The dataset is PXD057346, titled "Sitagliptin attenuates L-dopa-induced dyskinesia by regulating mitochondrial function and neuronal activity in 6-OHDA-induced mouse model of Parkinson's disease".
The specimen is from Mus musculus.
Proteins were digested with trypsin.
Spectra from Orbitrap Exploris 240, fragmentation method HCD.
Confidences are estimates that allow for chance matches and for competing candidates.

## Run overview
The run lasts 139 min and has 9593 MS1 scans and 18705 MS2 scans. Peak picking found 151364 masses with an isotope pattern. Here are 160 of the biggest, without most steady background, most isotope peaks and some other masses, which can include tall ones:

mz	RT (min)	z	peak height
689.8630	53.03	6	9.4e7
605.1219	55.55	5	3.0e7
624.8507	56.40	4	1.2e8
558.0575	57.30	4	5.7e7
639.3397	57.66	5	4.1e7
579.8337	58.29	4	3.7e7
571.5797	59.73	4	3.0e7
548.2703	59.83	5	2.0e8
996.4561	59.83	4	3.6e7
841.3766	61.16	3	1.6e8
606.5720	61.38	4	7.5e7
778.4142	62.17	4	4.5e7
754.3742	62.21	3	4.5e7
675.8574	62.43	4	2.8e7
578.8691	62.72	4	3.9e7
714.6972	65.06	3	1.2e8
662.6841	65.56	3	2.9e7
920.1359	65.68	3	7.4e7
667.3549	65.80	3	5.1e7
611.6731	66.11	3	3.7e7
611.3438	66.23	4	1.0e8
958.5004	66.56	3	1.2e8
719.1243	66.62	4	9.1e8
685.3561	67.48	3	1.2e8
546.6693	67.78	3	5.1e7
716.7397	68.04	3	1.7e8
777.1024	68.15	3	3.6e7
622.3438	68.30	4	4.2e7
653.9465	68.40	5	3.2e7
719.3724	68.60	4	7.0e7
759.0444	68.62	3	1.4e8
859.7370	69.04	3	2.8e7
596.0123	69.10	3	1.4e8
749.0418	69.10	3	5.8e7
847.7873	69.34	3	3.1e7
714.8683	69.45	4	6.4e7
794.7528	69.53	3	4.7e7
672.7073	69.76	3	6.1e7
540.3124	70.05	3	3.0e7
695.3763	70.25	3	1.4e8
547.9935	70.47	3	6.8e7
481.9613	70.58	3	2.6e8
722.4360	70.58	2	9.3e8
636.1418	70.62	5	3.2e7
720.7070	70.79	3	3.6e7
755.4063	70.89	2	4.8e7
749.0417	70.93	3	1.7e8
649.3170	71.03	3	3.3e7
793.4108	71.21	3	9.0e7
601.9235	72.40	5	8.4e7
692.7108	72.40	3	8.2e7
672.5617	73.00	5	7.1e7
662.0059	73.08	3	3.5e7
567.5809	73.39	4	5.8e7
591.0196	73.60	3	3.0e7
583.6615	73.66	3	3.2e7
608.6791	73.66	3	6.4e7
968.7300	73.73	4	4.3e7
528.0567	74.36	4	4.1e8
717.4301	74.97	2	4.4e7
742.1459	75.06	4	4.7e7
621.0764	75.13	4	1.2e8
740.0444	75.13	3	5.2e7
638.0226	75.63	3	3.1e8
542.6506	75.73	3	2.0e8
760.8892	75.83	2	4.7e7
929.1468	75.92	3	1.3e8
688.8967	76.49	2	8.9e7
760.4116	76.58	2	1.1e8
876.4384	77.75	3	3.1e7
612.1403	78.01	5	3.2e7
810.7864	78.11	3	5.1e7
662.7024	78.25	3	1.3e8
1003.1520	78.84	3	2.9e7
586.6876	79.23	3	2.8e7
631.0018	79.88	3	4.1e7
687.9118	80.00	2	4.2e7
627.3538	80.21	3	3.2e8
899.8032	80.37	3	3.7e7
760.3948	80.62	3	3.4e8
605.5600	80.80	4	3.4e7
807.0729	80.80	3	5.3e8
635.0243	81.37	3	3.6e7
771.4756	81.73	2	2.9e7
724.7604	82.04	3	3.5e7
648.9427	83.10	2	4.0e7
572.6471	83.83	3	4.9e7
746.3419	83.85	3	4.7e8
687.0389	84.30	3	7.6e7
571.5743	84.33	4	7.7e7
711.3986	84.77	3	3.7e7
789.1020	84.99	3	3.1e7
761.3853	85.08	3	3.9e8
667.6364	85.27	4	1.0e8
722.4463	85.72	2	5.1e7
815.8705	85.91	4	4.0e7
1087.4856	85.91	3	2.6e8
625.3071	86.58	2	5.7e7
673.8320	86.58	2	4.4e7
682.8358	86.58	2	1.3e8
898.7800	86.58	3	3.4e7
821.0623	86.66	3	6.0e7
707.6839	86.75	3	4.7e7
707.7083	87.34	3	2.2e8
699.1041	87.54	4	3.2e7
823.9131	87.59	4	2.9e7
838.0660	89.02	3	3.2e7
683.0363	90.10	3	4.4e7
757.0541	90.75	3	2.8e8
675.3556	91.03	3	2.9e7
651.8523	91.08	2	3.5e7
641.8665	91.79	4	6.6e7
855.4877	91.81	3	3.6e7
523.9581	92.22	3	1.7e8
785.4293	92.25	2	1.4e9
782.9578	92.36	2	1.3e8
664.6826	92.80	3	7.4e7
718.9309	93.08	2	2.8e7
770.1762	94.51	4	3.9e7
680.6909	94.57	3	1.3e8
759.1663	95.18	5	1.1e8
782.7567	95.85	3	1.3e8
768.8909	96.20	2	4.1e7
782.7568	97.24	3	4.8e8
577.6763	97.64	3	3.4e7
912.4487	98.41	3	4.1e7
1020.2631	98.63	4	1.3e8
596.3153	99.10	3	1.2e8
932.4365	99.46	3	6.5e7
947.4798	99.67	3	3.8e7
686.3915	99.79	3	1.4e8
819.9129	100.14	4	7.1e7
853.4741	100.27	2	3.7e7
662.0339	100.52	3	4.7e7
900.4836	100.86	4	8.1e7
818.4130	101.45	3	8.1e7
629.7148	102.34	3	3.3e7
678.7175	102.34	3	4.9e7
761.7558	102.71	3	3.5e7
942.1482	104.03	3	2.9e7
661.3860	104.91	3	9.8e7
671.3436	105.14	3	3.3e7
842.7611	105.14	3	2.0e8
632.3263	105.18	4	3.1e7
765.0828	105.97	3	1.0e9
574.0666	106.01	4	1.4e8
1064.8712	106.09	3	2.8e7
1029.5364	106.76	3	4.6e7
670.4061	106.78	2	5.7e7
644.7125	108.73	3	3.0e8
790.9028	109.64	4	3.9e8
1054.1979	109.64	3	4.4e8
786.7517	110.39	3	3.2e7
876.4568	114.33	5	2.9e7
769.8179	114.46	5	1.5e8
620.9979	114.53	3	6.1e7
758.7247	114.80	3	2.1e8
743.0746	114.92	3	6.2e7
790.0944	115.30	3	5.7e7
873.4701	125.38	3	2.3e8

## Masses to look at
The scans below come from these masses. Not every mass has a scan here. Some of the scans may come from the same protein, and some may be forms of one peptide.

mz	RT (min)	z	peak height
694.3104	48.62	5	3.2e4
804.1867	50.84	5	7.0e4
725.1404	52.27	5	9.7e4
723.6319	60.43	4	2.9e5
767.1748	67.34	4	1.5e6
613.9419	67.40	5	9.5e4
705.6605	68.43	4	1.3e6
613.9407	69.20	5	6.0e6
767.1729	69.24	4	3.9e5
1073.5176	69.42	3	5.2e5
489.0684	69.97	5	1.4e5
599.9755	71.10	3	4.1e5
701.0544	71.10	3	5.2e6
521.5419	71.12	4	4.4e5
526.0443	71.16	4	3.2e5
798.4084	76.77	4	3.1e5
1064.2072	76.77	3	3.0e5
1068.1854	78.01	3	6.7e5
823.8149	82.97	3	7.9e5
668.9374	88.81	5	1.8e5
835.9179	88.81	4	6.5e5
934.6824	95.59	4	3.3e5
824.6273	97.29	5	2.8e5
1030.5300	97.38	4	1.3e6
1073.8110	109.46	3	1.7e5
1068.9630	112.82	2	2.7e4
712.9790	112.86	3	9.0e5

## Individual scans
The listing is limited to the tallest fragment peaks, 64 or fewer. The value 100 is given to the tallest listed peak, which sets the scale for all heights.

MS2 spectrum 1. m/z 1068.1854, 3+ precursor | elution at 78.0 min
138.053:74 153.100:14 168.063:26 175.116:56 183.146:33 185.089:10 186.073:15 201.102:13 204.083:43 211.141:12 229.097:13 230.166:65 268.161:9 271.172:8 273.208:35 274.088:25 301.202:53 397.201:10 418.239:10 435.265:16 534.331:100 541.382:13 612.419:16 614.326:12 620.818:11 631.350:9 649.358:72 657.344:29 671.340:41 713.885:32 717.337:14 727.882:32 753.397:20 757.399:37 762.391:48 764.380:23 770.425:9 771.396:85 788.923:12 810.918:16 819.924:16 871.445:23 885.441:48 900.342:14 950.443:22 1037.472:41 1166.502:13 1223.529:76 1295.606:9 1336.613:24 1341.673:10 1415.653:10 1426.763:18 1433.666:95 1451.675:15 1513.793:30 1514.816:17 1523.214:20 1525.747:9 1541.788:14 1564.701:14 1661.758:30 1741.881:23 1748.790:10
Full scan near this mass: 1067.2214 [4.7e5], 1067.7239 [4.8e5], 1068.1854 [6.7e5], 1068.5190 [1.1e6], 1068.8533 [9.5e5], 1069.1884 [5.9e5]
Peak assignments: {"y4": 534.331, "y13": 1433.666, "b14(2+)": 771.396, "y11": 1223.529, "y5": 649.358, "intact tag": 230.166, "y1": 175.116, "b1": 301.202, "b14-H2O(2+)": 762.391, "b16(2+)": 885.441, "y9": 1037.472, "b12(2+)": 671.340, "a1": 273.208, "internal-PL-CO": 183.146, "b13(2+)": 727.882, "y15": 1661.758, "a14": 1513.793, "y12": 1336.613, "y6": 764.380, "y8": 950.443, "b5-NH3": 753.397, "y3": 435.265, "b15-H2O(2+)": 810.918, "b15(2+)": 819.924, "y28(2+)": 1451.675, "y14": 1564.701, "b14": 1541.788, "y13(2+)": 717.337, "internal-PM": 229.097, "internal-PM-CO": 201.102, "b4": 614.326, "internal-PL": 211.141, "b11(2+)": 620.818, "internal-PLGE": 397.201, "y13-H2O": 1415.653, "b12": 1341.673, "y3-NH3": 418.239, "y16": 1748.790, "internal-PS": 185.089, "internal-PLG": 268.161, "b5": 770.425, "y5-H2O": 631.350, "y2-NH3": 271.172}
Top candidate: [+229.1629]-APSERPGTSAGTLSPMPLGESGEDDVFLR, confident, 99%
Source protein: PH and SEC7 domain-containing protein 3 (Psd3, Q2PFD7)

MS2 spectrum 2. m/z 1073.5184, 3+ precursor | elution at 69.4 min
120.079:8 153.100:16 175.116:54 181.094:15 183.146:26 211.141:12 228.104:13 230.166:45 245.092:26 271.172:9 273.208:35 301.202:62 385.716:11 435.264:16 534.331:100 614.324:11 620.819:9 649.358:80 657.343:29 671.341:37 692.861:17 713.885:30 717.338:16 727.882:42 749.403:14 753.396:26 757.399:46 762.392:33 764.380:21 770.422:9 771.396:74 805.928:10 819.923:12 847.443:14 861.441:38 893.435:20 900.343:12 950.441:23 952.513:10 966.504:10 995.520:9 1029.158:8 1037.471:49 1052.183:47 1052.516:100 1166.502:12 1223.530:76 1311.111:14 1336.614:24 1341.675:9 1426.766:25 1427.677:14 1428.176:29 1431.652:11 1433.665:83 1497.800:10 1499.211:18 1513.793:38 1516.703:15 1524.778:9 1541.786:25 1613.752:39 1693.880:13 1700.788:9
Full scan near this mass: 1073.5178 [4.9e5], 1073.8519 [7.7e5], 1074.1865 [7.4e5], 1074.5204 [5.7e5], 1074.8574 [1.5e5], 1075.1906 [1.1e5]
Against scan 1, the neutral mass is about 16.00 Da heavier. Shared peaks include that scan's y5, y6, y8, y9, y11, y12, y13 and y13(2+).
Peak assignments: {"y4": 534.331, "p-CH4SO(3+) isotope": 1052.516, "y13": 1433.665, "y5": 649.358, "y11": 1223.530, "b14(2+)": 771.396, "b1": 301.202, "y1": 175.116, "y9": 1037.471, "p-CH4SO(3+)": 1052.183, "intact tag": 230.166, "b13(2+)": 727.882, "y15-CH4SO": 1613.752, "a14": 1513.793, "b12(2+)": 671.341, "a1": 273.208, "b14-H2O(2+)": 762.392, "b5-NH3": 753.396, "internal-PM[+15.9949]": 245.092, "internal-PL-CO": 183.146, "b14": 1541.786, "y12": 1336.614, "y8": 950.441, "y6": 764.380, "y13(2+)": 717.338, "y3": 435.264, "y14-CH4SO": 1516.703, "b15(2+)": 819.923, "internal-PL": 211.141, "b4": 614.324, "b5(2+)": 385.716, "b11(2+)": 620.819, "y2-NH3": 271.172, "y16-CH4SO": 1700.788, "b12": 1341.675, "b5": 770.422, "immonium F": 120.079}
Top candidate: [+229.1629]-APSERPGTSAGTLSPM[+15.9949]PLGESGEDDVFLR, confident, 99%
Source protein: PH and SEC7 domain-containing protein 3 (Psd3, Q2PFD7)

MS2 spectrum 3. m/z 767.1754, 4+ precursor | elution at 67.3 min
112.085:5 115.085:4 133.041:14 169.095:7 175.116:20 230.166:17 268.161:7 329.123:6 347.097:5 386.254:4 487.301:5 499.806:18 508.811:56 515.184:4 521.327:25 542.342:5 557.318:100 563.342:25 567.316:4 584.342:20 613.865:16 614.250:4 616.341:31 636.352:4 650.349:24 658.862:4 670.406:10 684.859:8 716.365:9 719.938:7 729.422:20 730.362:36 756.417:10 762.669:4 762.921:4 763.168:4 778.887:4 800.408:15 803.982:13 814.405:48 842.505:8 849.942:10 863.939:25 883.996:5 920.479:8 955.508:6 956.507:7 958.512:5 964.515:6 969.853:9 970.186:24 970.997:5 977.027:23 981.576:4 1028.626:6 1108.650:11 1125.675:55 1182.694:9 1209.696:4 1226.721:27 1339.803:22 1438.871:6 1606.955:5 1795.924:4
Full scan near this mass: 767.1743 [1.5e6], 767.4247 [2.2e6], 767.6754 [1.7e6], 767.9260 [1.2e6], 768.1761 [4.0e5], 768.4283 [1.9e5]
Peak assignments: {"b8(2+)": 557.318, "y8": 1125.675, "b13(2+)": 814.405, "b11(2+)": 730.362, "b4": 616.341, "y9": 1226.721, "y8(2+)": 563.342, "b14(2+)": 863.939, "b10(2+)": 650.349, "y16(2+)": 977.027, "y10": 1339.803, "b5": 729.422, "y5": 584.342, "y1": 175.116, "b7(2+)": 499.806, "intact tag": 230.166, "y9(2+)": 613.865, "immonium C(cam)": 133.041, "y13(2+)": 803.982, "y8-NH3": 1108.650, "y10(2+)": 670.406, "b6": 842.505, "b15(2+)": 920.479, "internal-PA": 169.095, "y11(2+)": 719.938, "internal-PAV": 268.161, "y11": 1438.871, "y7": 1028.626, "internal-C[+57.0215]PA": 329.123, "y14(2+)": 883.996, "internal-GEC[+57.0215]": 347.097, "immonium R-NH3": 112.085, "b16(2+)": 970.997, "y13": 1606.955, "b3": 487.301, "internal-PSK[+229.1629]": 542.342, "y9-NH3": 1209.696, "p-NH3(4+)": 762.921, "b12(2+)": 778.887, "b7-NH3": 981.576, "y5-NH3": 567.316, "p-NH3(4+) isotope": 763.168, "b2": 386.254, "p-H2O(4+)": 762.669}
Top candidate: [+229.1629]-GVTEILRDGEC[+57.0215]PAVITPSK[+229.1629]PLAQR, confident, 99%
Source protein: Choline transporter-like protein 2 (Slc44a2, Q8BY89)

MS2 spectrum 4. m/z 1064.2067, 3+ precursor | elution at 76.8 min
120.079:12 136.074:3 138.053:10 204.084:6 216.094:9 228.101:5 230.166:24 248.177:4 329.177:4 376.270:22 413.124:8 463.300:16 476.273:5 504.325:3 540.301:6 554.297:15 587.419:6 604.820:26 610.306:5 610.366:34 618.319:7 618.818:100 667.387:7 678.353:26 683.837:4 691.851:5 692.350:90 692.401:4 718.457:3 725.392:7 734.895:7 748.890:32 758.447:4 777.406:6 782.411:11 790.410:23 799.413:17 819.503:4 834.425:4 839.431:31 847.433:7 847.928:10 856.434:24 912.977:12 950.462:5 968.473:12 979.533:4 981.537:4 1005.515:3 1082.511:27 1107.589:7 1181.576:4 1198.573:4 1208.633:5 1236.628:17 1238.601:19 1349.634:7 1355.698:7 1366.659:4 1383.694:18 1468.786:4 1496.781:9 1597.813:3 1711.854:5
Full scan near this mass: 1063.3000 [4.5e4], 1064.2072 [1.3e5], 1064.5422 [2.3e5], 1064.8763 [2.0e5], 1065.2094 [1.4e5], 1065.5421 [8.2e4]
Peak assignments: {"b6(2+)": 618.818, "b7(2+)": 692.350, "y3": 610.366, "b8(2+)": 748.890, "y6": 839.431, "y8": 1082.511, "intact tag": 230.166, "b10(2+)": 856.434, "b9-H2O(2+)": 790.410, "y1": 376.270, "y10": 1238.601, "b7": 1383.694, "b6": 1236.628, "b9(2+)": 799.413, "y2": 463.300, "b5(2+)": 554.297, "immonium F": 120.079, "b11(2+)": 912.977, "y7": 968.473, "y5": 782.411, "b10-H2O(2+) isotope": 847.928, "b8": 1496.781, "internal-TN": 216.094, "b10-H2O(2+)": 847.433, "b5": 1107.589, "y4": 725.392, "y11-NH3": 1349.634, "a7": 1355.698, "b1": 587.419, "y7-H2O": 950.462, "b6-NH3(2+)": 610.306, "a6": 1208.633, "b10": 1711.854, "y11": 1366.659, "a8": 1468.786, "y9": 1181.576, "internal-ITN": 329.177, "b3": 819.503, "y11(2+)": 683.837, "b4": 979.533, "b9": 1597.813, "b13(2+)": 1005.515, "b2": 718.457}
Top candidate: [+229.1629]-K[+229.1629]MTC[+57.0215]QEFITNLQGVNEGGDFSK[+229.1629], confident, 99%
Source protein: PH and SEC7 domain-containing protein 3 (Psd3, Q2PFD7)

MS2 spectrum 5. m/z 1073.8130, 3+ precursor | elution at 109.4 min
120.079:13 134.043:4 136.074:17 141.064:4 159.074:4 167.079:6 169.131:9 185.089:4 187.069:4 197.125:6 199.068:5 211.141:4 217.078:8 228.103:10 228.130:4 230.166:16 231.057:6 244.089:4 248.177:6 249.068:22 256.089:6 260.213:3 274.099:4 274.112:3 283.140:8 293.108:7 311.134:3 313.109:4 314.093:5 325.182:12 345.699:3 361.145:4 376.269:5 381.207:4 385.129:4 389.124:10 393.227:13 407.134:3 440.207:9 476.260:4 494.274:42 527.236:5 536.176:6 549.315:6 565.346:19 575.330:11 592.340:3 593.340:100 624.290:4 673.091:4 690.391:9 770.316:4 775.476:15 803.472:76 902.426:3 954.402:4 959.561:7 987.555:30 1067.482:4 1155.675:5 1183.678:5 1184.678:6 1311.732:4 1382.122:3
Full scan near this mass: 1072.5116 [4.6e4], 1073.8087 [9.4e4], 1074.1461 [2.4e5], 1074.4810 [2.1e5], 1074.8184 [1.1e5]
Peak assignments: {"b3": 593.340, "b5": 803.472, "b2": 494.274, "b7": 987.555, "y2": 249.068, "a3": 565.346, "immonium Y": 136.074, "intact tag": 230.166, "a5": 775.476, "b1": 393.227, "immonium F": 120.079, "internal-PVQ": 325.182, "b3-H2O": 575.330, "y4-H2O": 389.124, "b4": 690.391, "internal-VP-CO": 169.131, "internal-PVQD": 440.207, "internal-FY-CO": 283.140, "internal-SE": 217.078, "internal-YE": 293.108, "a7": 959.561, "internal-PS-H2O": 167.079, "internal-VP": 197.125, "internal-SGE-H2O": 256.089, "y2-H2O": 231.057, "y5": 536.176, "b9 isotope": 1184.678, "internal-PVQDS": 527.236, "a9": 1155.675, "b9": 1183.678, "internal-SE-H2O": 199.068, "internal-PSPVQD": 624.290, "internal-PSPV": 381.207, "internal-QD": 244.089, "b10": 1311.732, "internal-GT": 159.074, "internal-PS": 185.089, "internal-VQ": 228.130, "internal-GE": 187.069, "b2-H2O": 476.260, "internal-PL": 211.141, "internal-GT-H2O": 141.064, "y1": 134.043, "internal-SGE": 274.099, "internal-FY": 311.134, "y4": 407.134}
Top candidate: [+229.1629]-YTVPLPSPVQDSENLSGESGSFYEGTDD, fairly confident, 90%
Source protein: Microtubule-associated protein 2 (Map2, P20357)

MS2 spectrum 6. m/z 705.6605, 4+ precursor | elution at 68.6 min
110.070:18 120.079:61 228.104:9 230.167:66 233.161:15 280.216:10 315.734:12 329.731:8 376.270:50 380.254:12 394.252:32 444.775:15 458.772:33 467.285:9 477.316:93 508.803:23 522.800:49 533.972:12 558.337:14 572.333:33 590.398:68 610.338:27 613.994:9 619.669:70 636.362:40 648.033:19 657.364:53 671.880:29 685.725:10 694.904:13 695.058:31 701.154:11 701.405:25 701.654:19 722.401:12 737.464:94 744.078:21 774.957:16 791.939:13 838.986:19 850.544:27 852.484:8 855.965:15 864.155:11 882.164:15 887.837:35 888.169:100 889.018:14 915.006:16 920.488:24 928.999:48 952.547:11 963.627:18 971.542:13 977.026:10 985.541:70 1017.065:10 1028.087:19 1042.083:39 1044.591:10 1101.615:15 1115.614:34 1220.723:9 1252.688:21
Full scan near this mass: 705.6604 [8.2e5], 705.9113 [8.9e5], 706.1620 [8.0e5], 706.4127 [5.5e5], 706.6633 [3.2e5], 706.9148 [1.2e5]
Peak assignments: {"y4": 737.464, "y2": 477.316, "b13(2+)": 985.541, "b12(3+)": 619.669, "y3": 590.398, "intact tag": 230.167, "immonium F": 120.079, "b13(3+)": 657.364, "y1": 376.270, "b5(2+)": 522.800, "b12(2+)": 928.999, "b7(2+)": 636.362, "b14(2+)": 1042.083, "b15(2+)": 1115.614, "b6(2+)": 572.333, "b4(2+)": 458.772, "b3(2+)": 394.252, "b14(3+)": 695.058, "b8(2+)": 671.880, "y5": 850.544, "p-NH3(4+)": 701.405, "b12-NH3(2+)": 920.488, "b15(3+)": 744.078, "y12(2+)": 838.986, "p-NH3(4+) isotope": 701.654, "y6": 963.627, "y11(2+)": 774.957, "b11-NH3(2+)": 855.965, "b10-NH3(2+)": 791.939, "b9(2+)": 722.401, "b10(3+)": 533.972, "p-H2O(4+)": 701.154, "y14(2+)": 952.547, "b13-NH3(2+)": 977.026, "y15(2+)": 1017.065, "b5": 1044.591, "y8": 1220.723, "b2(2+)": 329.731}
Top candidate: [+229.1629]-K[+229.1629]AEEQVQATRQELIFLTK[+229.1629], confident, 99%
Source protein: Tax1-binding protein 1 homolog (Tax1bp1, Q3UKC1)

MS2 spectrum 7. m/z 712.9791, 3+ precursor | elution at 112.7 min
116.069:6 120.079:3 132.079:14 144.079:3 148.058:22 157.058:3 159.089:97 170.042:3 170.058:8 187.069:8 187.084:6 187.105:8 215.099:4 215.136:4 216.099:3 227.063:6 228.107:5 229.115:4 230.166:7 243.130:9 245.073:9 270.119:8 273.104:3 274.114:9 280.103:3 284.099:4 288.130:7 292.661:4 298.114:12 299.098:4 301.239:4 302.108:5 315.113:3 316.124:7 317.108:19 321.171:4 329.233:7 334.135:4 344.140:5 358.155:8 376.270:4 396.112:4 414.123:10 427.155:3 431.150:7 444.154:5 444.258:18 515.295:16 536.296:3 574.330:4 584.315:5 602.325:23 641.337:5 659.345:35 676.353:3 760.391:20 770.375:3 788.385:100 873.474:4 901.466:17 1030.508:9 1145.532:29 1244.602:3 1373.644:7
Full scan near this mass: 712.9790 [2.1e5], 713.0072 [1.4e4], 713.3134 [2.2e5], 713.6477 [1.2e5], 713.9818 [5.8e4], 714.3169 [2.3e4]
Peak assignments: {"b6": 788.385, "immonium W": 159.089, "b5": 659.345, "b9": 1145.532, "b4": 602.325, "y1": 148.058, "a6": 760.391, "b2": 444.258, "b7": 901.466, "b3": 515.295, "internal-DW-CO": 274.114, "b8": 1030.508, "internal-EL": 243.130, "internal-ED": 245.073, "internal-DV-CO": 187.105, "internal-LED": 358.155, "internal-DA": 187.069, "intact tag": 230.166, "b1": 329.233, "y2-H2O": 316.124, "b11": 1373.644, "y3-H2O": 431.150, "internal-ED-H2O": 227.063, "b4-H2O": 584.315, "internal-DW": 302.108, "internal-EDV": 344.140, "b5-H2O": 641.337, "y2": 334.135, "a7": 873.474, "a1": 301.239, "internal-EL-CO": 215.136, "internal-DV": 215.099, "a4": 574.330, "internal-VE": 229.115, "b10": 1244.602, "b6-H2O": 770.375}
Top candidate: [+229.1629]-VDASGELEDVEWEDWE, confident, 99%
Source protein: BSD domain-containing protein 1 (Bsdc1, Q80Y55)

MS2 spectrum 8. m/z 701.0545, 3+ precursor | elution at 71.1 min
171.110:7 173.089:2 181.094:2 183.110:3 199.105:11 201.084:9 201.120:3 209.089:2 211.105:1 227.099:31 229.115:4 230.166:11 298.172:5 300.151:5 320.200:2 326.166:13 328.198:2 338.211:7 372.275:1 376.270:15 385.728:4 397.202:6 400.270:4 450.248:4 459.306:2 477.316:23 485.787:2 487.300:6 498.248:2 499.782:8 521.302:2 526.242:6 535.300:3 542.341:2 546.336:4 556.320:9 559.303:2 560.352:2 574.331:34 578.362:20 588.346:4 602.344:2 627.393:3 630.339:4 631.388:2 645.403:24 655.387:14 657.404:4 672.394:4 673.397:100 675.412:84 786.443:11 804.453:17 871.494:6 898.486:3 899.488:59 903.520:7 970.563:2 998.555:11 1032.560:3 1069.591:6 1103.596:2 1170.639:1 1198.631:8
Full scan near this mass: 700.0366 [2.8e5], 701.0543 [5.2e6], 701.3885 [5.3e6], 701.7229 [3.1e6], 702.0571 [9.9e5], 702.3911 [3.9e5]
Peak assignments: {"b5": 673.397, "y4": 675.412, "b7": 899.488, "b4": 574.331, "internal-PE": 227.099, "a5": 645.403, "y2": 477.316, "y3": 578.362, "y5": 804.453, "y1": 376.270, "b5-H2O": 655.387, "internal-VPE": 326.166, "intact tag": 230.166, "b8": 998.555, "y5-H2O": 786.443, "internal-PT": 199.105, "internal-AE": 201.084, "b4-H2O": 556.320, "b10": 1198.631, "y4(2+)": 338.211, "internal-VA": 171.110, "y6": 903.520, "internal-PEVAE": 526.242, "b9": 1069.591, "a7": 871.494, "b3": 487.300, "internal-PEVA": 397.202, "internal-EVA": 300.151, "a4": 546.336, "internal-EV": 229.115, "y4-H2O": 657.404, "b2": 400.270, "internal-LS": 201.120, "y7": 1032.560, "internal-LS-H2O": 183.110, "a8": 970.563, "y3-H2O": 560.352, "y8": 1103.596, "internal-PT-H2O": 181.094, "internal-PE-H2O": 209.089, "a3": 459.306, "internal-AE-CO": 173.089, "a2": 372.275, "a10": 1170.639, "internal-EV-H2O": 211.105}
Top candidate: [+229.1629]-GLSSVPEVAEVEPTTK[+229.1629], confident, 99%
Source protein: Microtubule-associated protein 2 (Map2, P20357)

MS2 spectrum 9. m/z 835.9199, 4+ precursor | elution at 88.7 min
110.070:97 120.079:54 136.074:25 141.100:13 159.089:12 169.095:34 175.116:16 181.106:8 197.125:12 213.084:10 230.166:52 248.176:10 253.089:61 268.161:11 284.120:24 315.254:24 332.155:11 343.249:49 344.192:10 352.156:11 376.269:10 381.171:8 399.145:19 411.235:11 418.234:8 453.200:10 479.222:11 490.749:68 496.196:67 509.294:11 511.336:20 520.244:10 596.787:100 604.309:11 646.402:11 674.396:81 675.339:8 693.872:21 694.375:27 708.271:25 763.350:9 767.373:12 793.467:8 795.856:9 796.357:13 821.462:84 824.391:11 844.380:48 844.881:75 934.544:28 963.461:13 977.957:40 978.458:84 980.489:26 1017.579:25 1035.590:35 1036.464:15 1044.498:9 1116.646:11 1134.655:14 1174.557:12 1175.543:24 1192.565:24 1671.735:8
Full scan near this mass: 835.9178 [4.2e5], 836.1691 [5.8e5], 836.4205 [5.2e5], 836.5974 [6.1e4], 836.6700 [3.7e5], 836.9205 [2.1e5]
Peak assignments: {"y10(2+)": 596.787, "immonium H": 110.070, "y18(2+) isotope": 978.458, "b5": 821.462, "b4": 674.396, "y15(2+) isotope": 844.881, "y8(2+)": 490.749, "internal-PPGED": 496.196, "internal-HD": 253.089, "immonium F": 120.079, "intact tag": 230.166, "b1": 343.249, "y15(2+)": 844.380, "y18(2+)": 977.957, "b7": 1035.590, "internal-PA": 169.095, "b6": 934.544, "b10(2+) isotope": 694.375, "y8": 980.489, "immonium Y": 136.074, "b7-H2O": 1017.579, "y10-NH3": 1175.543, "y10": 1192.565, "a1": 315.254, "internal-DPA": 284.120, "b10(2+)": 693.872, "b3": 511.336, "internal-PGED": 399.145, "y1": 175.116, "b8": 1134.655, "y14(2+) isotope": 796.357, "internal-PA-CO": 141.100, "y8-NH3": 963.461, "immonium W": 159.089, "internal-VP": 197.125, "y6": 767.373, "y10-H2O": 1174.557, "y5": 604.309, "internal-PAYF": 479.222, "b8-H2O": 1116.646, "internal-VHD": 352.156, "internal-PAY": 332.155, "a4": 646.402, "internal-PAV": 268.161, "internal-DP": 213.084, "internal-TVHD": 453.200, "y14(2+)": 795.856, "internal-PPGE": 381.171, "a5": 793.467, "y4": 418.234}
Top candidate: [+229.1629]-IPAYFITVHDPAVPPGEDPDGRYWVSGR, confident, 99%
Source protein: Valine--tRNA ligase (Vars1, Q9Z1Q9)

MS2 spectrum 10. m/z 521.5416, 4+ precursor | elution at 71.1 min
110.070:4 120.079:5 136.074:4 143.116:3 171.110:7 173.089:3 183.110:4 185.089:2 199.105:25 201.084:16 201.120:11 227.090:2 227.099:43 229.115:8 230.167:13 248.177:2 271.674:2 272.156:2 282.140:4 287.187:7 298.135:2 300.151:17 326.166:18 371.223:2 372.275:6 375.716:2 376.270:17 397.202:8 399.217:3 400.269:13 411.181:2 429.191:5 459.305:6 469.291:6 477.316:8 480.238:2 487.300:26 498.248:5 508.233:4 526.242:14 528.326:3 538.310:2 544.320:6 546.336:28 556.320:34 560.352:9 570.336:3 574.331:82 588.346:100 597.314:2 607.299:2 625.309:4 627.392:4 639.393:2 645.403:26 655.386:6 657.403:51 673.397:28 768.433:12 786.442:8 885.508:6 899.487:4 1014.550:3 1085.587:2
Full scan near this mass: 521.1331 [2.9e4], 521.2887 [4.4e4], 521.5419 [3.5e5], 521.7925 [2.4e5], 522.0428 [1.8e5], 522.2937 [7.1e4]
Compared with scan 8, the neutral mass is about 18.00 Da lighter. Shared peaks include that scan's b2, b3, b4, b5, b7, y1 and y2. Moved by the same mass: that scan's y3 to 560.352, y4 to 657.403, y5 to 786.442, y6 to 885.508, y7 to 1014.550.
Peak assignments: {"b4": 574.331, "y4": 657.403, "internal-PE": 227.099, "b4-H2O": 556.320, "a4": 546.336, "b5": 673.397, "b3": 487.300, "a5": 645.403, "internal-PE-CO": 199.105, "internal-VPE": 326.166, "y1": 376.270, "internal-EVA": 300.151, "internal-AE": 201.084, "internal-PEVAE": 526.242, "intact tag": 230.167, "b2": 400.269, "y5-H2O": 768.433, "internal-LS": 201.120, "y3": 560.352, "y5": 786.442, "internal-EV": 229.115, "internal-PEVA": 397.202, "y2": 477.316, "b1": 287.187, "internal-VA": 171.110, "b5-H2O": 655.386, "a2": 372.275, "y6": 885.508, "b3-H2O": 469.291, "a3": 459.305, "internal-EVAE": 429.191, "internal-PT[-18.0106]T": 282.140, "b7": 899.487, "internal-LS-H2O": 183.110, "internal-PEVAEV": 625.309, "y7": 1014.550, "internal-VA-CO": 143.116, "internal-VAEV": 399.217, "internal-AE-CO": 173.089, "internal-T[-18.0106]T": 185.089, "y4-H2O": 639.393, "y8": 1085.587, "y3-H2O(2+)": 271.674, "internal-EPT[-18.0106]T": 411.181}
Top candidate: [+229.1629]-GLSSVPEVAEVEPT[-18.0106]TK[+229.1629], leaning, 70%; else [+229.1629]-GLSSVPEVAEVEPTT[-18.0106]K[+229.1629], doubtful, 20%
Source protein: Microtubule-associated protein 2 (Map2, P20357)

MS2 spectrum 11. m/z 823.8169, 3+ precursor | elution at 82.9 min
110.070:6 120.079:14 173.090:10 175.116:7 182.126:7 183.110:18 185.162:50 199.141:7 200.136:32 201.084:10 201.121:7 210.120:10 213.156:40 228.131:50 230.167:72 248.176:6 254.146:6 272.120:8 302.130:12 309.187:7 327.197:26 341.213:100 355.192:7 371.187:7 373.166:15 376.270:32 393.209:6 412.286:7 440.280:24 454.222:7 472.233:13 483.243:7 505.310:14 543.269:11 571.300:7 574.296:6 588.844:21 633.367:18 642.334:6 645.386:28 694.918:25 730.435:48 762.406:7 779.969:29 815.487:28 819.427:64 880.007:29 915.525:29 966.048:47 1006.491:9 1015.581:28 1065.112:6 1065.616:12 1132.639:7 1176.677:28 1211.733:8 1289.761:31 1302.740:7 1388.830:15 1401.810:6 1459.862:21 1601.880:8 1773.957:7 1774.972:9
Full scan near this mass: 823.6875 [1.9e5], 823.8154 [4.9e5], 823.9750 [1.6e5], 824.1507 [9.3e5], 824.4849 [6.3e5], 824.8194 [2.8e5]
Peak assignments: {"b3": 341.213, "intact tag": 230.167, "y5": 819.427, "internal-VQ": 228.131, "a2": 185.162, "y9(2+)": 730.435, "y14(2+)": 966.048, "b2": 213.156, "y1": 376.270, "internal-VQ-CO": 200.136, "y7": 1289.761, "y13(2+)": 915.525, "y10(2+)": 779.969, "y12(2+)": 880.007, "y11(2+)": 815.487, "y6": 1176.677, "y7(2+)": 645.386, "y15(2+)": 1015.581, "internal-VQV": 327.197, "y8(2+)": 694.918, "b4": 440.280, "y9": 1459.862, "y6(2+)": 588.844, "y3": 633.367, "internal-VT-H2O": 183.110, "y8": 1388.830, "internal-TAEA": 373.166, "y2": 505.310, "internal-TAE": 302.130, "y16(2+) isotope": 1065.616, "internal-AE": 201.084, "internal-TA": 173.090, "internal-AEA": 272.120, "a4": 412.286, "internal-VV": 199.141, "internal-VT": 201.121, "y4": 762.406, "internal-AEAV": 371.187, "y16(2+)": 1065.112}
Top candidate: IVQVVTAEAVAVLK[+229.1629]GEQEK[+229.1629], confident, 99%
Source protein: Microtubule-associated protein 2 (Map2, P20357)

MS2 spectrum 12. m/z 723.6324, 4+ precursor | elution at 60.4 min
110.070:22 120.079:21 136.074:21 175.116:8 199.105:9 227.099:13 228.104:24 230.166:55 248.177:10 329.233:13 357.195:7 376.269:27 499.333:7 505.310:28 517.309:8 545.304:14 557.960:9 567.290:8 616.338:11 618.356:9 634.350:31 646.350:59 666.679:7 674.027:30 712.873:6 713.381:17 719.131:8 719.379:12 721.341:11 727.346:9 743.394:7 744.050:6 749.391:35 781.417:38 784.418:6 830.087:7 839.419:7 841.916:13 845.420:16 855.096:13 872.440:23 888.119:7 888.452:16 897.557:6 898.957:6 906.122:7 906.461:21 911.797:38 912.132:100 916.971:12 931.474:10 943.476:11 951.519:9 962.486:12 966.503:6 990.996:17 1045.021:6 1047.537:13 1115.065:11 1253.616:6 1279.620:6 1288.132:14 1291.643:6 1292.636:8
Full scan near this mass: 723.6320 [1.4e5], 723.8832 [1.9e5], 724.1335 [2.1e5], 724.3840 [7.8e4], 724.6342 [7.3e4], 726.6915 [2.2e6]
Peak assignments: {"b4": 646.350, "intact tag": 230.166, "y4": 781.417, "y17(3+)": 749.391, "y3": 634.350, "y15(3+)": 674.027, "y2": 505.310, "y1": 376.269, "b6": 872.440, "immonium F": 120.079, "b16-NH3(2+)": 990.996, "y11(3+)": 545.304, "y20(3+)": 855.096, "b1": 329.233, "internal-EP": 227.099, "b13-NH3(2+)": 841.916, "b17-NH3(2+)": 1047.537, "p-NH3(4+)": 719.379, "b15-NH3(2+)": 962.486, "y13-NH3(2+)": 916.971, "y17-NH3(2+)": 1115.065, "y3-H2O": 616.338, "b7": 943.476, "y6": 951.519, "internal-EP-CO": 199.105, "a4": 618.356, "b13(3+)": 567.290, "b3": 517.309, "p-H2O(4+)": 719.131, "b16(3+)": 666.679, "b5": 743.394, "b20(3+)": 839.419, "y14-NH3(2+)": 966.503}
Top candidate: [+229.1629]-VTSEPEAVSERREIQGLFEEK[+229.1629], confident, 99%
Source protein: Microtubule-associated protein 2 (Map2, P20357)

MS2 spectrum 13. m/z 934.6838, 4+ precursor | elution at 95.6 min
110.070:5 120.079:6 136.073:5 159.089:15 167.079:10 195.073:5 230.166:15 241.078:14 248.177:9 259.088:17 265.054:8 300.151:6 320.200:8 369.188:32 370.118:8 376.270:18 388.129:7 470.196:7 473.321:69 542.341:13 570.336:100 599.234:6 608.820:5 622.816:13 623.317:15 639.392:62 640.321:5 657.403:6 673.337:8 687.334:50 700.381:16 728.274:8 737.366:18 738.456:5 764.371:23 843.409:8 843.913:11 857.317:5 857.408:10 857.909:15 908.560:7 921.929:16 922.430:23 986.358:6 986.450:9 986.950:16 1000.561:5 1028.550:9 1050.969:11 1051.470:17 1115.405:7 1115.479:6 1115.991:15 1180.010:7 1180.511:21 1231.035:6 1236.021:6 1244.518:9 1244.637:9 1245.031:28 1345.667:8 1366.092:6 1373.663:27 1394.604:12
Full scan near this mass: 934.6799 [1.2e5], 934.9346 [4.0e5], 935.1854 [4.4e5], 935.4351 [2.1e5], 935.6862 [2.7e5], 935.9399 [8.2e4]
Peak assignments: {"y2": 473.321, "y4-H3PO4": 639.392, "b10(2+)": 687.334, "y4(2+)": 369.188, "b10": 1373.663, "b14(2+) isotope": 922.430, "b12(2+)": 764.371, "y4": 737.366, "y1": 376.270, "b16(2+) isotope": 1051.470, "internal-EE": 259.088, "b15(2+) isotope": 986.950, "b14(2+)": 921.929, "b4": 700.381, "immonium W": 159.089, "b9(2+) isotope": 623.317, "b13(2+) isotope": 857.909, "intact tag": 230.166, "internal-EE-H2O": 241.078, "y3-H3PO4": 542.341, "b9(2+)": 622.816, "b16(2+)": 1050.969, "b13(2+)": 857.408, "b7": 1028.550, "b15(2+)": 986.450, "a10": 1345.667, "internal-PS[+79.9663]": 265.054, "internal-PGWEEE": 728.274, "y4-H3PO4(2+)": 320.200, "internal-EEE-H2O": 370.118, "b18(2+)": 1180.010, "internal-EPGW": 470.196, "y7-H3PO4": 908.560, "internal-EEE": 388.129, "internal-LEG": 300.151, "internal-PGWEE": 599.234, "b19-NH3(2+)": 1236.021, "a7": 1000.561, "y5-H3PO4": 738.456, "y3": 640.321}
Top candidate: [+229.1629]-QRADQSISEEPGWEEEEEELEGIVPS[+79.9663]PK[+229.1629], confident, 99%
Source protein: BSD domain-containing protein 1 (Bsdc1, Q80Y55)

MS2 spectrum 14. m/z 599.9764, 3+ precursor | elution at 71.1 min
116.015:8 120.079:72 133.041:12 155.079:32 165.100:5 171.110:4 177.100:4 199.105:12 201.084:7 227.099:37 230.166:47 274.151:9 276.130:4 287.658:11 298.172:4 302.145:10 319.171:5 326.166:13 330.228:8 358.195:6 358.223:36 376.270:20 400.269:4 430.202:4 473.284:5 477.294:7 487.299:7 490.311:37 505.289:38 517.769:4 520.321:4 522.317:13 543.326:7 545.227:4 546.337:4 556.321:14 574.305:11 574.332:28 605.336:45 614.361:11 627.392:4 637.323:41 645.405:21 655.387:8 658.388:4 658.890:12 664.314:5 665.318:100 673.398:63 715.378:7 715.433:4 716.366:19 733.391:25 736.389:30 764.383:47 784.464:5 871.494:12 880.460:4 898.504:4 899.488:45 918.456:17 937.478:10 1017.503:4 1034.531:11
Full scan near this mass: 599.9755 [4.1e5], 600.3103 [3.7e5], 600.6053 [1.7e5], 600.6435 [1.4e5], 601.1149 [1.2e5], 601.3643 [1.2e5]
Peak assignments: {"b3": 665.318, "immonium F": 120.079, "b4": 764.383, "intact tag": 230.166, "y3": 605.336, "a3": 637.323, "b2": 505.289, "y2": 490.311, "b1": 358.223, "internal-PG": 155.079, "a4": 736.389, "y4": 733.391, "y1": 376.270, "y4-NH3": 716.366, "b6": 918.456, "immonium C(cam)": 133.041, "y7": 1034.531, "internal-PGF": 302.145, "y6": 937.478, "a1": 330.228, "a2": 477.294, "y4-H2O": 715.378, "y2-NH3": 473.284, "internal-PGFQ": 430.202, "y7(2+)": 517.769, "y7-NH3": 1017.503, "y5": 880.460, "internal-FQ": 276.130, "internal-PGFQN[+0.9840]": 545.227}
Top candidate: [+229.1629]-QFC[+57.0215]VPGFQN[+0.9840]NK[+229.1629], confident, 99%
Source protein: Choline transporter-like protein 2 (Slc44a2, Q8BY89)

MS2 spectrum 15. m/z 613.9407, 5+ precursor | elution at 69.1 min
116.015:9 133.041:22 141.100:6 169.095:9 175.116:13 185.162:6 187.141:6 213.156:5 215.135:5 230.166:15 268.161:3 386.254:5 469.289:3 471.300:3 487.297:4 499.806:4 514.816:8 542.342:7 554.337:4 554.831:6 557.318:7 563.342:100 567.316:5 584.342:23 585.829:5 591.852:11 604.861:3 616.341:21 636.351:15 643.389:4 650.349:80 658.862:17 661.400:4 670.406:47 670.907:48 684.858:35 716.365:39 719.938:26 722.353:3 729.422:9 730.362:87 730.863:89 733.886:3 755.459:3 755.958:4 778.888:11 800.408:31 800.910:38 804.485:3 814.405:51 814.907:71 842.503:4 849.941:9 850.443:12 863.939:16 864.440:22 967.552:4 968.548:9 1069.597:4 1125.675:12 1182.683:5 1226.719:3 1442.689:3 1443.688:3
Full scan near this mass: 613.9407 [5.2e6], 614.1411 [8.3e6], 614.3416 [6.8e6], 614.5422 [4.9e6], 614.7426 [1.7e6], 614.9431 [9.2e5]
Same neutral mass as scan 3, at another charge, but 2 min later. Shared peaks include that scan's b14(2+), y1, y5, y8, y8(2+), y9, y10(2+) and y11(2+).
Peak assignments: {"y8(2+)": 563.342, "b11(2+) isotope": 730.863, "b11(2+)": 730.362, "b10(2+)": 650.349, "b13(2+) isotope": 814.907, "b13(2+)": 814.405, "y10(2+) isotope": 670.907, "y10(2+)": 670.406, "y11(2+)": 719.938, "y5": 584.342, "b14(2+) isotope": 864.440, "immonium C(cam)": 133.041, "b4": 616.341, "b14(2+)": 863.939, "intact tag": 230.166, "y1": 175.116, "y8": 1125.675, "b12(2+)": 778.888, "b5": 729.422, "internal-PA": 169.095, "y7(2+)": 514.816, "b8(2+)": 557.318, "internal-PSK[+229.1629]": 542.342, "internal-PA-CO": 141.100, "internal-IT-CO": 187.141, "internal-VI-CO": 185.162, "y8-NH3(2+)": 554.831, "internal-IT": 215.135, "b9(2+)": 585.829, "b2": 386.254, "internal-VI": 213.156, "y5-NH3": 567.316, "y10-H2O(2+)": 661.400, "b3": 487.297, "b6": 842.503, "y12(2+) isotope": 755.958, "y8-H2O(2+)": 554.337, "b7(2+)": 499.806, "internal-TPSK[+229.1629]": 643.389, "y12(2+)": 755.459, "internal-PAV": 268.161, "b11-NH3 isotope": 1443.688, "b11-NH3": 1442.689, "y6(2+)": 471.300, "b3-H2O": 469.289, "y9-H2O(2+)": 604.861, "y9": 1226.719}
Top candidate: [+229.1629]-GVTEILRDGEC[+57.0215]PAVITPSK[+229.1629]PLAQR, confident, 99%
Source protein: Choline transporter-like protein 2 (Slc44a2, Q8BY89)

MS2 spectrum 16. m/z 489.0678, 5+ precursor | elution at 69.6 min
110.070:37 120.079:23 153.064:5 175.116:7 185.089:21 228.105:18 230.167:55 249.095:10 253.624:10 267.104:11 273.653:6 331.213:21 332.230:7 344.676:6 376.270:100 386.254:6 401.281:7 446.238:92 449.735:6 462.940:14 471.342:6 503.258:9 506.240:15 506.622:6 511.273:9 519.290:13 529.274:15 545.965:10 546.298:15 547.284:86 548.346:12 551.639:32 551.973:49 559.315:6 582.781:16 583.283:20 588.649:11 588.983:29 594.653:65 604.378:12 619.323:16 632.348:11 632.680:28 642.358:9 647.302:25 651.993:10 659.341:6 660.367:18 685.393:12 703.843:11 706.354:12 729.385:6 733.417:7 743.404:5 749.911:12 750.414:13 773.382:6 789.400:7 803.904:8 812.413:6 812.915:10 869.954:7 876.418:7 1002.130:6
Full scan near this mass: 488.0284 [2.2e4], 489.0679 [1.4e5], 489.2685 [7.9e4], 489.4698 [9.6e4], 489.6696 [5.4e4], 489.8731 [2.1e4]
Peak assignments: {"y1": 376.270, "b2": 446.238, "b3": 547.284, "y12(3+)": 594.653, "intact tag": 230.167, "y11(3+) isotope": 551.973, "immonium H": 110.070, "y11(3+)": 551.639, "b1": 331.213, "b4": 660.367, "b3-H2O": 529.274, "y9(3+)": 462.940, "y10-NH3(2+) isotope": 750.414, "a3": 519.290, "y10-NH3(2+)": 749.911, "y3": 604.378, "y9-NH3(2+)": 685.393, "internal-EH": 267.104, "y13(3+)": 632.348, "internal-EH-H2O": 249.095, "b4-H2O": 642.358, "y4": 733.417, "b5": 789.400, "y7(2+)": 559.315, "y2-H2O": 471.342}
Top candidate: [+229.1629]-TDTLEHELRREVEDLK[+229.1629], confident, 99%
Source protein: Tax1-binding protein 1 homolog (Tax1bp1, Q3UKC1)

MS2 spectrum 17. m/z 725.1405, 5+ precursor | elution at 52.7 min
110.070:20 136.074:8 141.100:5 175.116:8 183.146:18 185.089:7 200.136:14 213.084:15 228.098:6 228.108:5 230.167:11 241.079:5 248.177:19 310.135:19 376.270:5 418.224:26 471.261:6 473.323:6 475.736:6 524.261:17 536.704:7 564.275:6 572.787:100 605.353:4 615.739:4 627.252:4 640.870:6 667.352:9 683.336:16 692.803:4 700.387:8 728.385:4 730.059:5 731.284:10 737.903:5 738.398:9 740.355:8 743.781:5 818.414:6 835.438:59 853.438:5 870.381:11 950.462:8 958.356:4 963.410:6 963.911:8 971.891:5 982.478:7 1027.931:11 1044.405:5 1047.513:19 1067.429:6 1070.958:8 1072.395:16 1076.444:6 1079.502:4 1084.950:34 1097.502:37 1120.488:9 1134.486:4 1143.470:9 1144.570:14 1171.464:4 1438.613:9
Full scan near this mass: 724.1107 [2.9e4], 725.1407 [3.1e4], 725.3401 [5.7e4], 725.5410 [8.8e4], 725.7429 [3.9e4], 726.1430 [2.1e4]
Peak assignments: {"y10(2+)": 572.787, "y7": 835.438, "b10": 1097.502, "b19(2+)": 1084.950, "y7(2+)": 418.224, "immonium H": 110.070, "internal-PPD": 310.135, "y9": 1047.513, "y9(2+)": 524.261, "b6": 683.336, "internal-PD": 213.084, "a2": 200.136, "y10": 1144.570, "b18(2+)": 1027.931, "b13": 1438.613, "y5": 667.352, "b17(2+) isotope": 963.911, "y1": 175.116, "b7": 740.355, "y8": 950.462, "b9": 982.478, "internal-PD-CO": 185.089, "y8(2+)": 475.736, "b19-NH3(2+)": 1076.444, "b4": 471.261, "y10-NH3(2+)": 564.275, "b17(2+)": 963.410, "y7-NH3": 818.414, "b8": 853.438, "internal-PDGLED": 627.252, "b10-H2O": 1079.502, "b20(2+)": 1134.486}
Top candidate: NLSRPDGLEDPEDSREDENVPIPPDPANQHLR, confident, 99%
Source protein: Tax1-binding protein 1 homolog (Tax1bp1, Q3UKC1)

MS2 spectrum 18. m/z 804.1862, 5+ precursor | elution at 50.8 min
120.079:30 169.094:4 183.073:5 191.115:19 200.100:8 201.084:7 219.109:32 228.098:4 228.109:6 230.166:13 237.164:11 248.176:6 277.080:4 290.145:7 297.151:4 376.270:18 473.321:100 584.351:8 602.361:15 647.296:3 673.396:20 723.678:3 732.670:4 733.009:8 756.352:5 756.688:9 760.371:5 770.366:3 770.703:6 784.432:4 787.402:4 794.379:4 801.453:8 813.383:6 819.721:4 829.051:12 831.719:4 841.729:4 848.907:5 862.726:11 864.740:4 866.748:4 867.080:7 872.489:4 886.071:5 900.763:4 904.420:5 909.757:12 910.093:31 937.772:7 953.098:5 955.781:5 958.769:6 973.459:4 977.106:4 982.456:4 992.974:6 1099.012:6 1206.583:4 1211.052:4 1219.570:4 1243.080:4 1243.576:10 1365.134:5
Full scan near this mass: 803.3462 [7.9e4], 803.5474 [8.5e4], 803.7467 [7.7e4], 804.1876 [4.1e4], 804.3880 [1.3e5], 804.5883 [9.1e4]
Peak assignments: {"y2": 473.321, "b2": 219.109, "b23(3+) isotope": 910.093, "immonium F": 120.079, "y4": 673.396, "a2": 191.115, "y1": 376.270, "y3": 602.361, "intact tag": 230.166, "b23(3+)": 909.757, "b21(3+)": 829.051, "y2(2+)": 237.164, "b21(2+) isotope": 1243.576, "y5": 801.453, "y3-H2O": 584.351, "internal-AQ": 200.100, "b22(3+) isotope": 867.080, "internal-AE": 201.084, "b3": 290.145, "b17(2+)": 992.974, "b24(3+)": 958.769, "internal-AE-H2O": 183.073, "internal-PAQ": 297.151, "internal-EM[+15.9949]": 277.080, "y6": 872.489, "b21(2+)": 1243.080, "b22(3+)": 866.748, "y5-NH3": 784.432, "internal-AP": 169.094, "b25(3+)": 982.456}
Top candidate: FAAPAQPEEERRPRPHDEELEIEM[+15.9949]AAEAQAEPK[+229.1629], fairly confident, 90%
Source protein: Microtubule-associated protein 2 (Map2, P20357)

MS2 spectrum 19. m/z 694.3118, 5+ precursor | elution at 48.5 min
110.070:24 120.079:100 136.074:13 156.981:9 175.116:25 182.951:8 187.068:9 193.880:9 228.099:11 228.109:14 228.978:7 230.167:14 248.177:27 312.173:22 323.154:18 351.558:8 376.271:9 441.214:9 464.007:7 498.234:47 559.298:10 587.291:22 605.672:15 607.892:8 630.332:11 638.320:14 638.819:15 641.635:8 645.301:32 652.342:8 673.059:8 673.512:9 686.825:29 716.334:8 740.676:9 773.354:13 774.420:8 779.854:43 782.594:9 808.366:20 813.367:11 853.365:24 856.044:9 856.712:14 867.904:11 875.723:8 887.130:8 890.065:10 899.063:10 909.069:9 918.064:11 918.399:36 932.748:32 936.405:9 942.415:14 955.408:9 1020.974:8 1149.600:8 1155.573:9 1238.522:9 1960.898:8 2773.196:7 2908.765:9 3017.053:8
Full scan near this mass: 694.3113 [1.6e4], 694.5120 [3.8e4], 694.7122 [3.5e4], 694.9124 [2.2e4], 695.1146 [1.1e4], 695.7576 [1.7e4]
Peak assignments: {"immonium F": 120.079, "y4": 498.234, "y24(3+) isotope": 918.399, "y5": 645.301, "b12(2+)": 686.825, "y1": 175.116, "immonium H": 110.070, "y14(2+)": 853.365, "b4": 587.291, "y2": 312.173, "y5(2+)": 323.154, "intact tag": 230.167, "y7": 773.354, "immonium Y": 136.074, "y24(3+)": 918.064, "a4": 559.298, "y3": 441.214, "internal-GE": 187.068, "y22(3+)": 856.044, "y16(2+)": 955.408, "y6": 716.334}
Top candidate: [+229.1629]-DQGGAGEGLSRN[+0.9840]ANGFPYREEEEGAFGEHR picked at isotope +1, tentative, 60%; else [+229.1629]-DQGGAGEGLSRNAN[+0.9840]GFPYREEEEGAFGEHR picked at isotope +1, doubtful, 30%
Source protein: Microtubule-associated protein 2 (Map2, P20357)

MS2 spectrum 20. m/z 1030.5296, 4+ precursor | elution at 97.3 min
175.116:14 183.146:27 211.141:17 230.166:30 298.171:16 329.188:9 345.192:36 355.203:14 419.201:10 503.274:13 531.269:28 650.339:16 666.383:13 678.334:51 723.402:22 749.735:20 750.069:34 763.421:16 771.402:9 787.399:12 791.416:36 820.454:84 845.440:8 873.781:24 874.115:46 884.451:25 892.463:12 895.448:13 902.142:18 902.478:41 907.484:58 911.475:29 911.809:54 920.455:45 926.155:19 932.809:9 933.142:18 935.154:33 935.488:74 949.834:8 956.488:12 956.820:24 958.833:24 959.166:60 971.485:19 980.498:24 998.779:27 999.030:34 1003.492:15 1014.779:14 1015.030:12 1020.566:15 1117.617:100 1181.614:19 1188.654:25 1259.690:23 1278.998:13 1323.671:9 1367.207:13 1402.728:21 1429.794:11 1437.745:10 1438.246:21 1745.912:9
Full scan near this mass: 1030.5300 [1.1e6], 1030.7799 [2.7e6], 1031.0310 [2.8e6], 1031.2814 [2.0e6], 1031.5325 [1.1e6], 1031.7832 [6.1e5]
Peak assignments: {"y11-CH4SO": 1117.617, "y8-CH4SO": 820.454, "y9-CH4SO": 907.484, "b3": 678.334, "b5": 920.455, "b1": 345.192, "b4": 791.416, "intact tag": 230.166, "b2": 531.269, "y8": 884.451, "y12-CH4SO": 1188.654, "b18(3+) isotope": 956.820, "y13-CH4SO": 1259.690, "y7-CH4SO": 723.402, "y9": 971.485, "y11": 1181.614, "b17(3+) isotope": 933.142, "internal-PIS": 298.171, "a4": 763.421, "a3": 650.339, "y10-CH4SO": 1020.566, "b6-CH4SO": 1003.492, "y1": 175.116, "y3-CH4SO": 355.203, "y6-CH4SO": 666.383, "a2": 503.274, "a5": 892.463, "b18(3+)": 956.488, "y7": 787.399, "y15-CH4SO": 1429.794, "y3": 419.201, "b17(3+)": 932.809}
Top candidate: [+229.1629]-DWFIEM[+15.9949]PTESK[+229.1629]K[+229.1629]DEWGLAAPISPGPLTPM[+15.9949]R, fairly confident, 90%
Source protein: Microtubule-associated protein 2 (Map2, P20357)

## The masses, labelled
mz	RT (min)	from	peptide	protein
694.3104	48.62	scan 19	[+229.1629]-DQGGAGEGLSRN[+0.9840]ANGFPYREEEEGAFGEHR picked at isotope +1 (uncertain)	Map2
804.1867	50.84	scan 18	FAAPAQPEEERRPRPHDEELEIEM[+15.9949]AAEAQAEPK[+229.1629]	Map2
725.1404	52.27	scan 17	NLSRPDGLEDPEDSREDENVPIPPDPANQHLR	Tax1bp1
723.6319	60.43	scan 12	[+229.1629]-VTSEPEAVSERREIQGLFEEK[+229.1629]	Map2
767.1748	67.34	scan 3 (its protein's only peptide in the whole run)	[+229.1629]-GVTEILRDGEC[+57.0215]PAVITPSK[+229.1629]PLAQR	Slc44a2 (rests on one peptide)
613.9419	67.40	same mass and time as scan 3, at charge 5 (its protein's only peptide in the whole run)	[+229.1629]-GVTEILRDGEC[+57.0215]PAVITPSK[+229.1629]PLAQR	Slc44a2 (rests on one peptide)
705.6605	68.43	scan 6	[+229.1629]-K[+229.1629]AEEQVQATRQELIFLTK[+229.1629]	Tax1bp1
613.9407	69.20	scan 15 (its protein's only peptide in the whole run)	[+229.1629]-GVTEILRDGEC[+57.0215]PAVITPSK[+229.1629]PLAQR	Slc44a2 (rests on one peptide)
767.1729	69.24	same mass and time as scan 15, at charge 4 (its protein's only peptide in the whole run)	[+229.1629]-GVTEILRDGEC[+57.0215]PAVITPSK[+229.1629]PLAQR	Slc44a2 (rests on one peptide)
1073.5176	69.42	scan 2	[+229.1629]-APSERPGTSAGTLSPM[+15.9949]PLGESGEDDVFLR	Psd3
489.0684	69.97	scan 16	[+229.1629]-TDTLEHELRREVEDLK[+229.1629]	Tax1bp1
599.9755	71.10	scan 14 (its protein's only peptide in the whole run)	[+229.1629]-QFC[+57.0215]VPGFQN[+0.9840]NK[+229.1629]	Slc44a2 (rests on one peptide)
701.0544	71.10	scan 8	[+229.1629]-GLSSVPEVAEVEPTTK[+229.1629]	Map2
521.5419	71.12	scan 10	[+229.1629]-GLSSVPEVAEVEPT[-18.0106]TK[+229.1629] (site uncertain)	Map2
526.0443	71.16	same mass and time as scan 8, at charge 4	[+229.1629]-GLSSVPEVAEVEPTTK[+229.1629]	Map2
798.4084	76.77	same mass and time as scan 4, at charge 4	[+229.1629]-K[+229.1629]MTC[+57.0215]QEFITNLQGVNEGGDFSK[+229.1629]	Psd3
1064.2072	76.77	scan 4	[+229.1629]-K[+229.1629]MTC[+57.0215]QEFITNLQGVNEGGDFSK[+229.1629]	Psd3
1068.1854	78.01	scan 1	[+229.1629]-APSERPGTSAGTLSPMPLGESGEDDVFLR	Psd3
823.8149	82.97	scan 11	IVQVVTAEAVAVLK[+229.1629]GEQEK[+229.1629]	Map2
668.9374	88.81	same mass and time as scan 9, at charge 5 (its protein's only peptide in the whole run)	[+229.1629]-IPAYFITVHDPAVPPGEDPDGRYWVSGR	Vars1 (rests on one peptide)
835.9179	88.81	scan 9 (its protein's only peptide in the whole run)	[+229.1629]-IPAYFITVHDPAVPPGEDPDGRYWVSGR	Vars1 (rests on one peptide)
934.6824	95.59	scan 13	[+229.1629]-QRADQSISEEPGWEEEEEELEGIVPS[+79.9663]PK[+229.1629]	Bsdc1
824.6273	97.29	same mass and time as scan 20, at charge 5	[+229.1629]-DWFIEM[+15.9949]PTESK[+229.1629]K[+229.1629]DEWGLAAPISPGPLTPM[+15.9949]R	Map2
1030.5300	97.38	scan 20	[+229.1629]-DWFIEM[+15.9949]PTESK[+229.1629]K[+229.1629]DEWGLAAPISPGPLTPM[+15.9949]R	Map2
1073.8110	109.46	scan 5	[+229.1629]-YTVPLPSPVQDSENLSGESGSFYEGTDD	Map2
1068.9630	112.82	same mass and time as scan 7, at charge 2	[+229.1629]-VDASGELEDVEWEDWE	Bsdc1
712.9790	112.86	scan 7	[+229.1629]-VDASGELEDVEWEDWE	Bsdc1

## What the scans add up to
- Scans 1, 2 and 4: 2 peptides of PH and SEC7 domain-containing protein 3 (Psd3, Q2PFD7). These scans cover residues 353-381 and 689-710 of its 1037 residues.
- Scans 3, 14 and 15: 2 peptides of Choline transporter-like protein 2 (Slc44a2, Q8BY89). These scans cover residues 137-171 of its 706 residues.
- Scans 5, 8, 10, 11, 12, 18, 19 and 20: 7 peptides of Microtubule-associated protein 2 (Map2, P20357). These scans cover residues 33-62, 94-112, 262-291, 518-538, 877-904, 1020-1035 and 1317-1349 of its 1828 residues.
- Scans 6, 16 and 17: 3 peptides of Tax1-binding protein 1 homolog (Tax1bp1, Q3UKC1). These scans cover residues 358-375, 424-439 and 706-737 of its 814 residues.
- Scans 7 and 13: 2 peptides of BSD domain-containing protein 1 (Bsdc1, Q80Y55). These scans cover residues 209-236 and 412-427 of its 427 residues.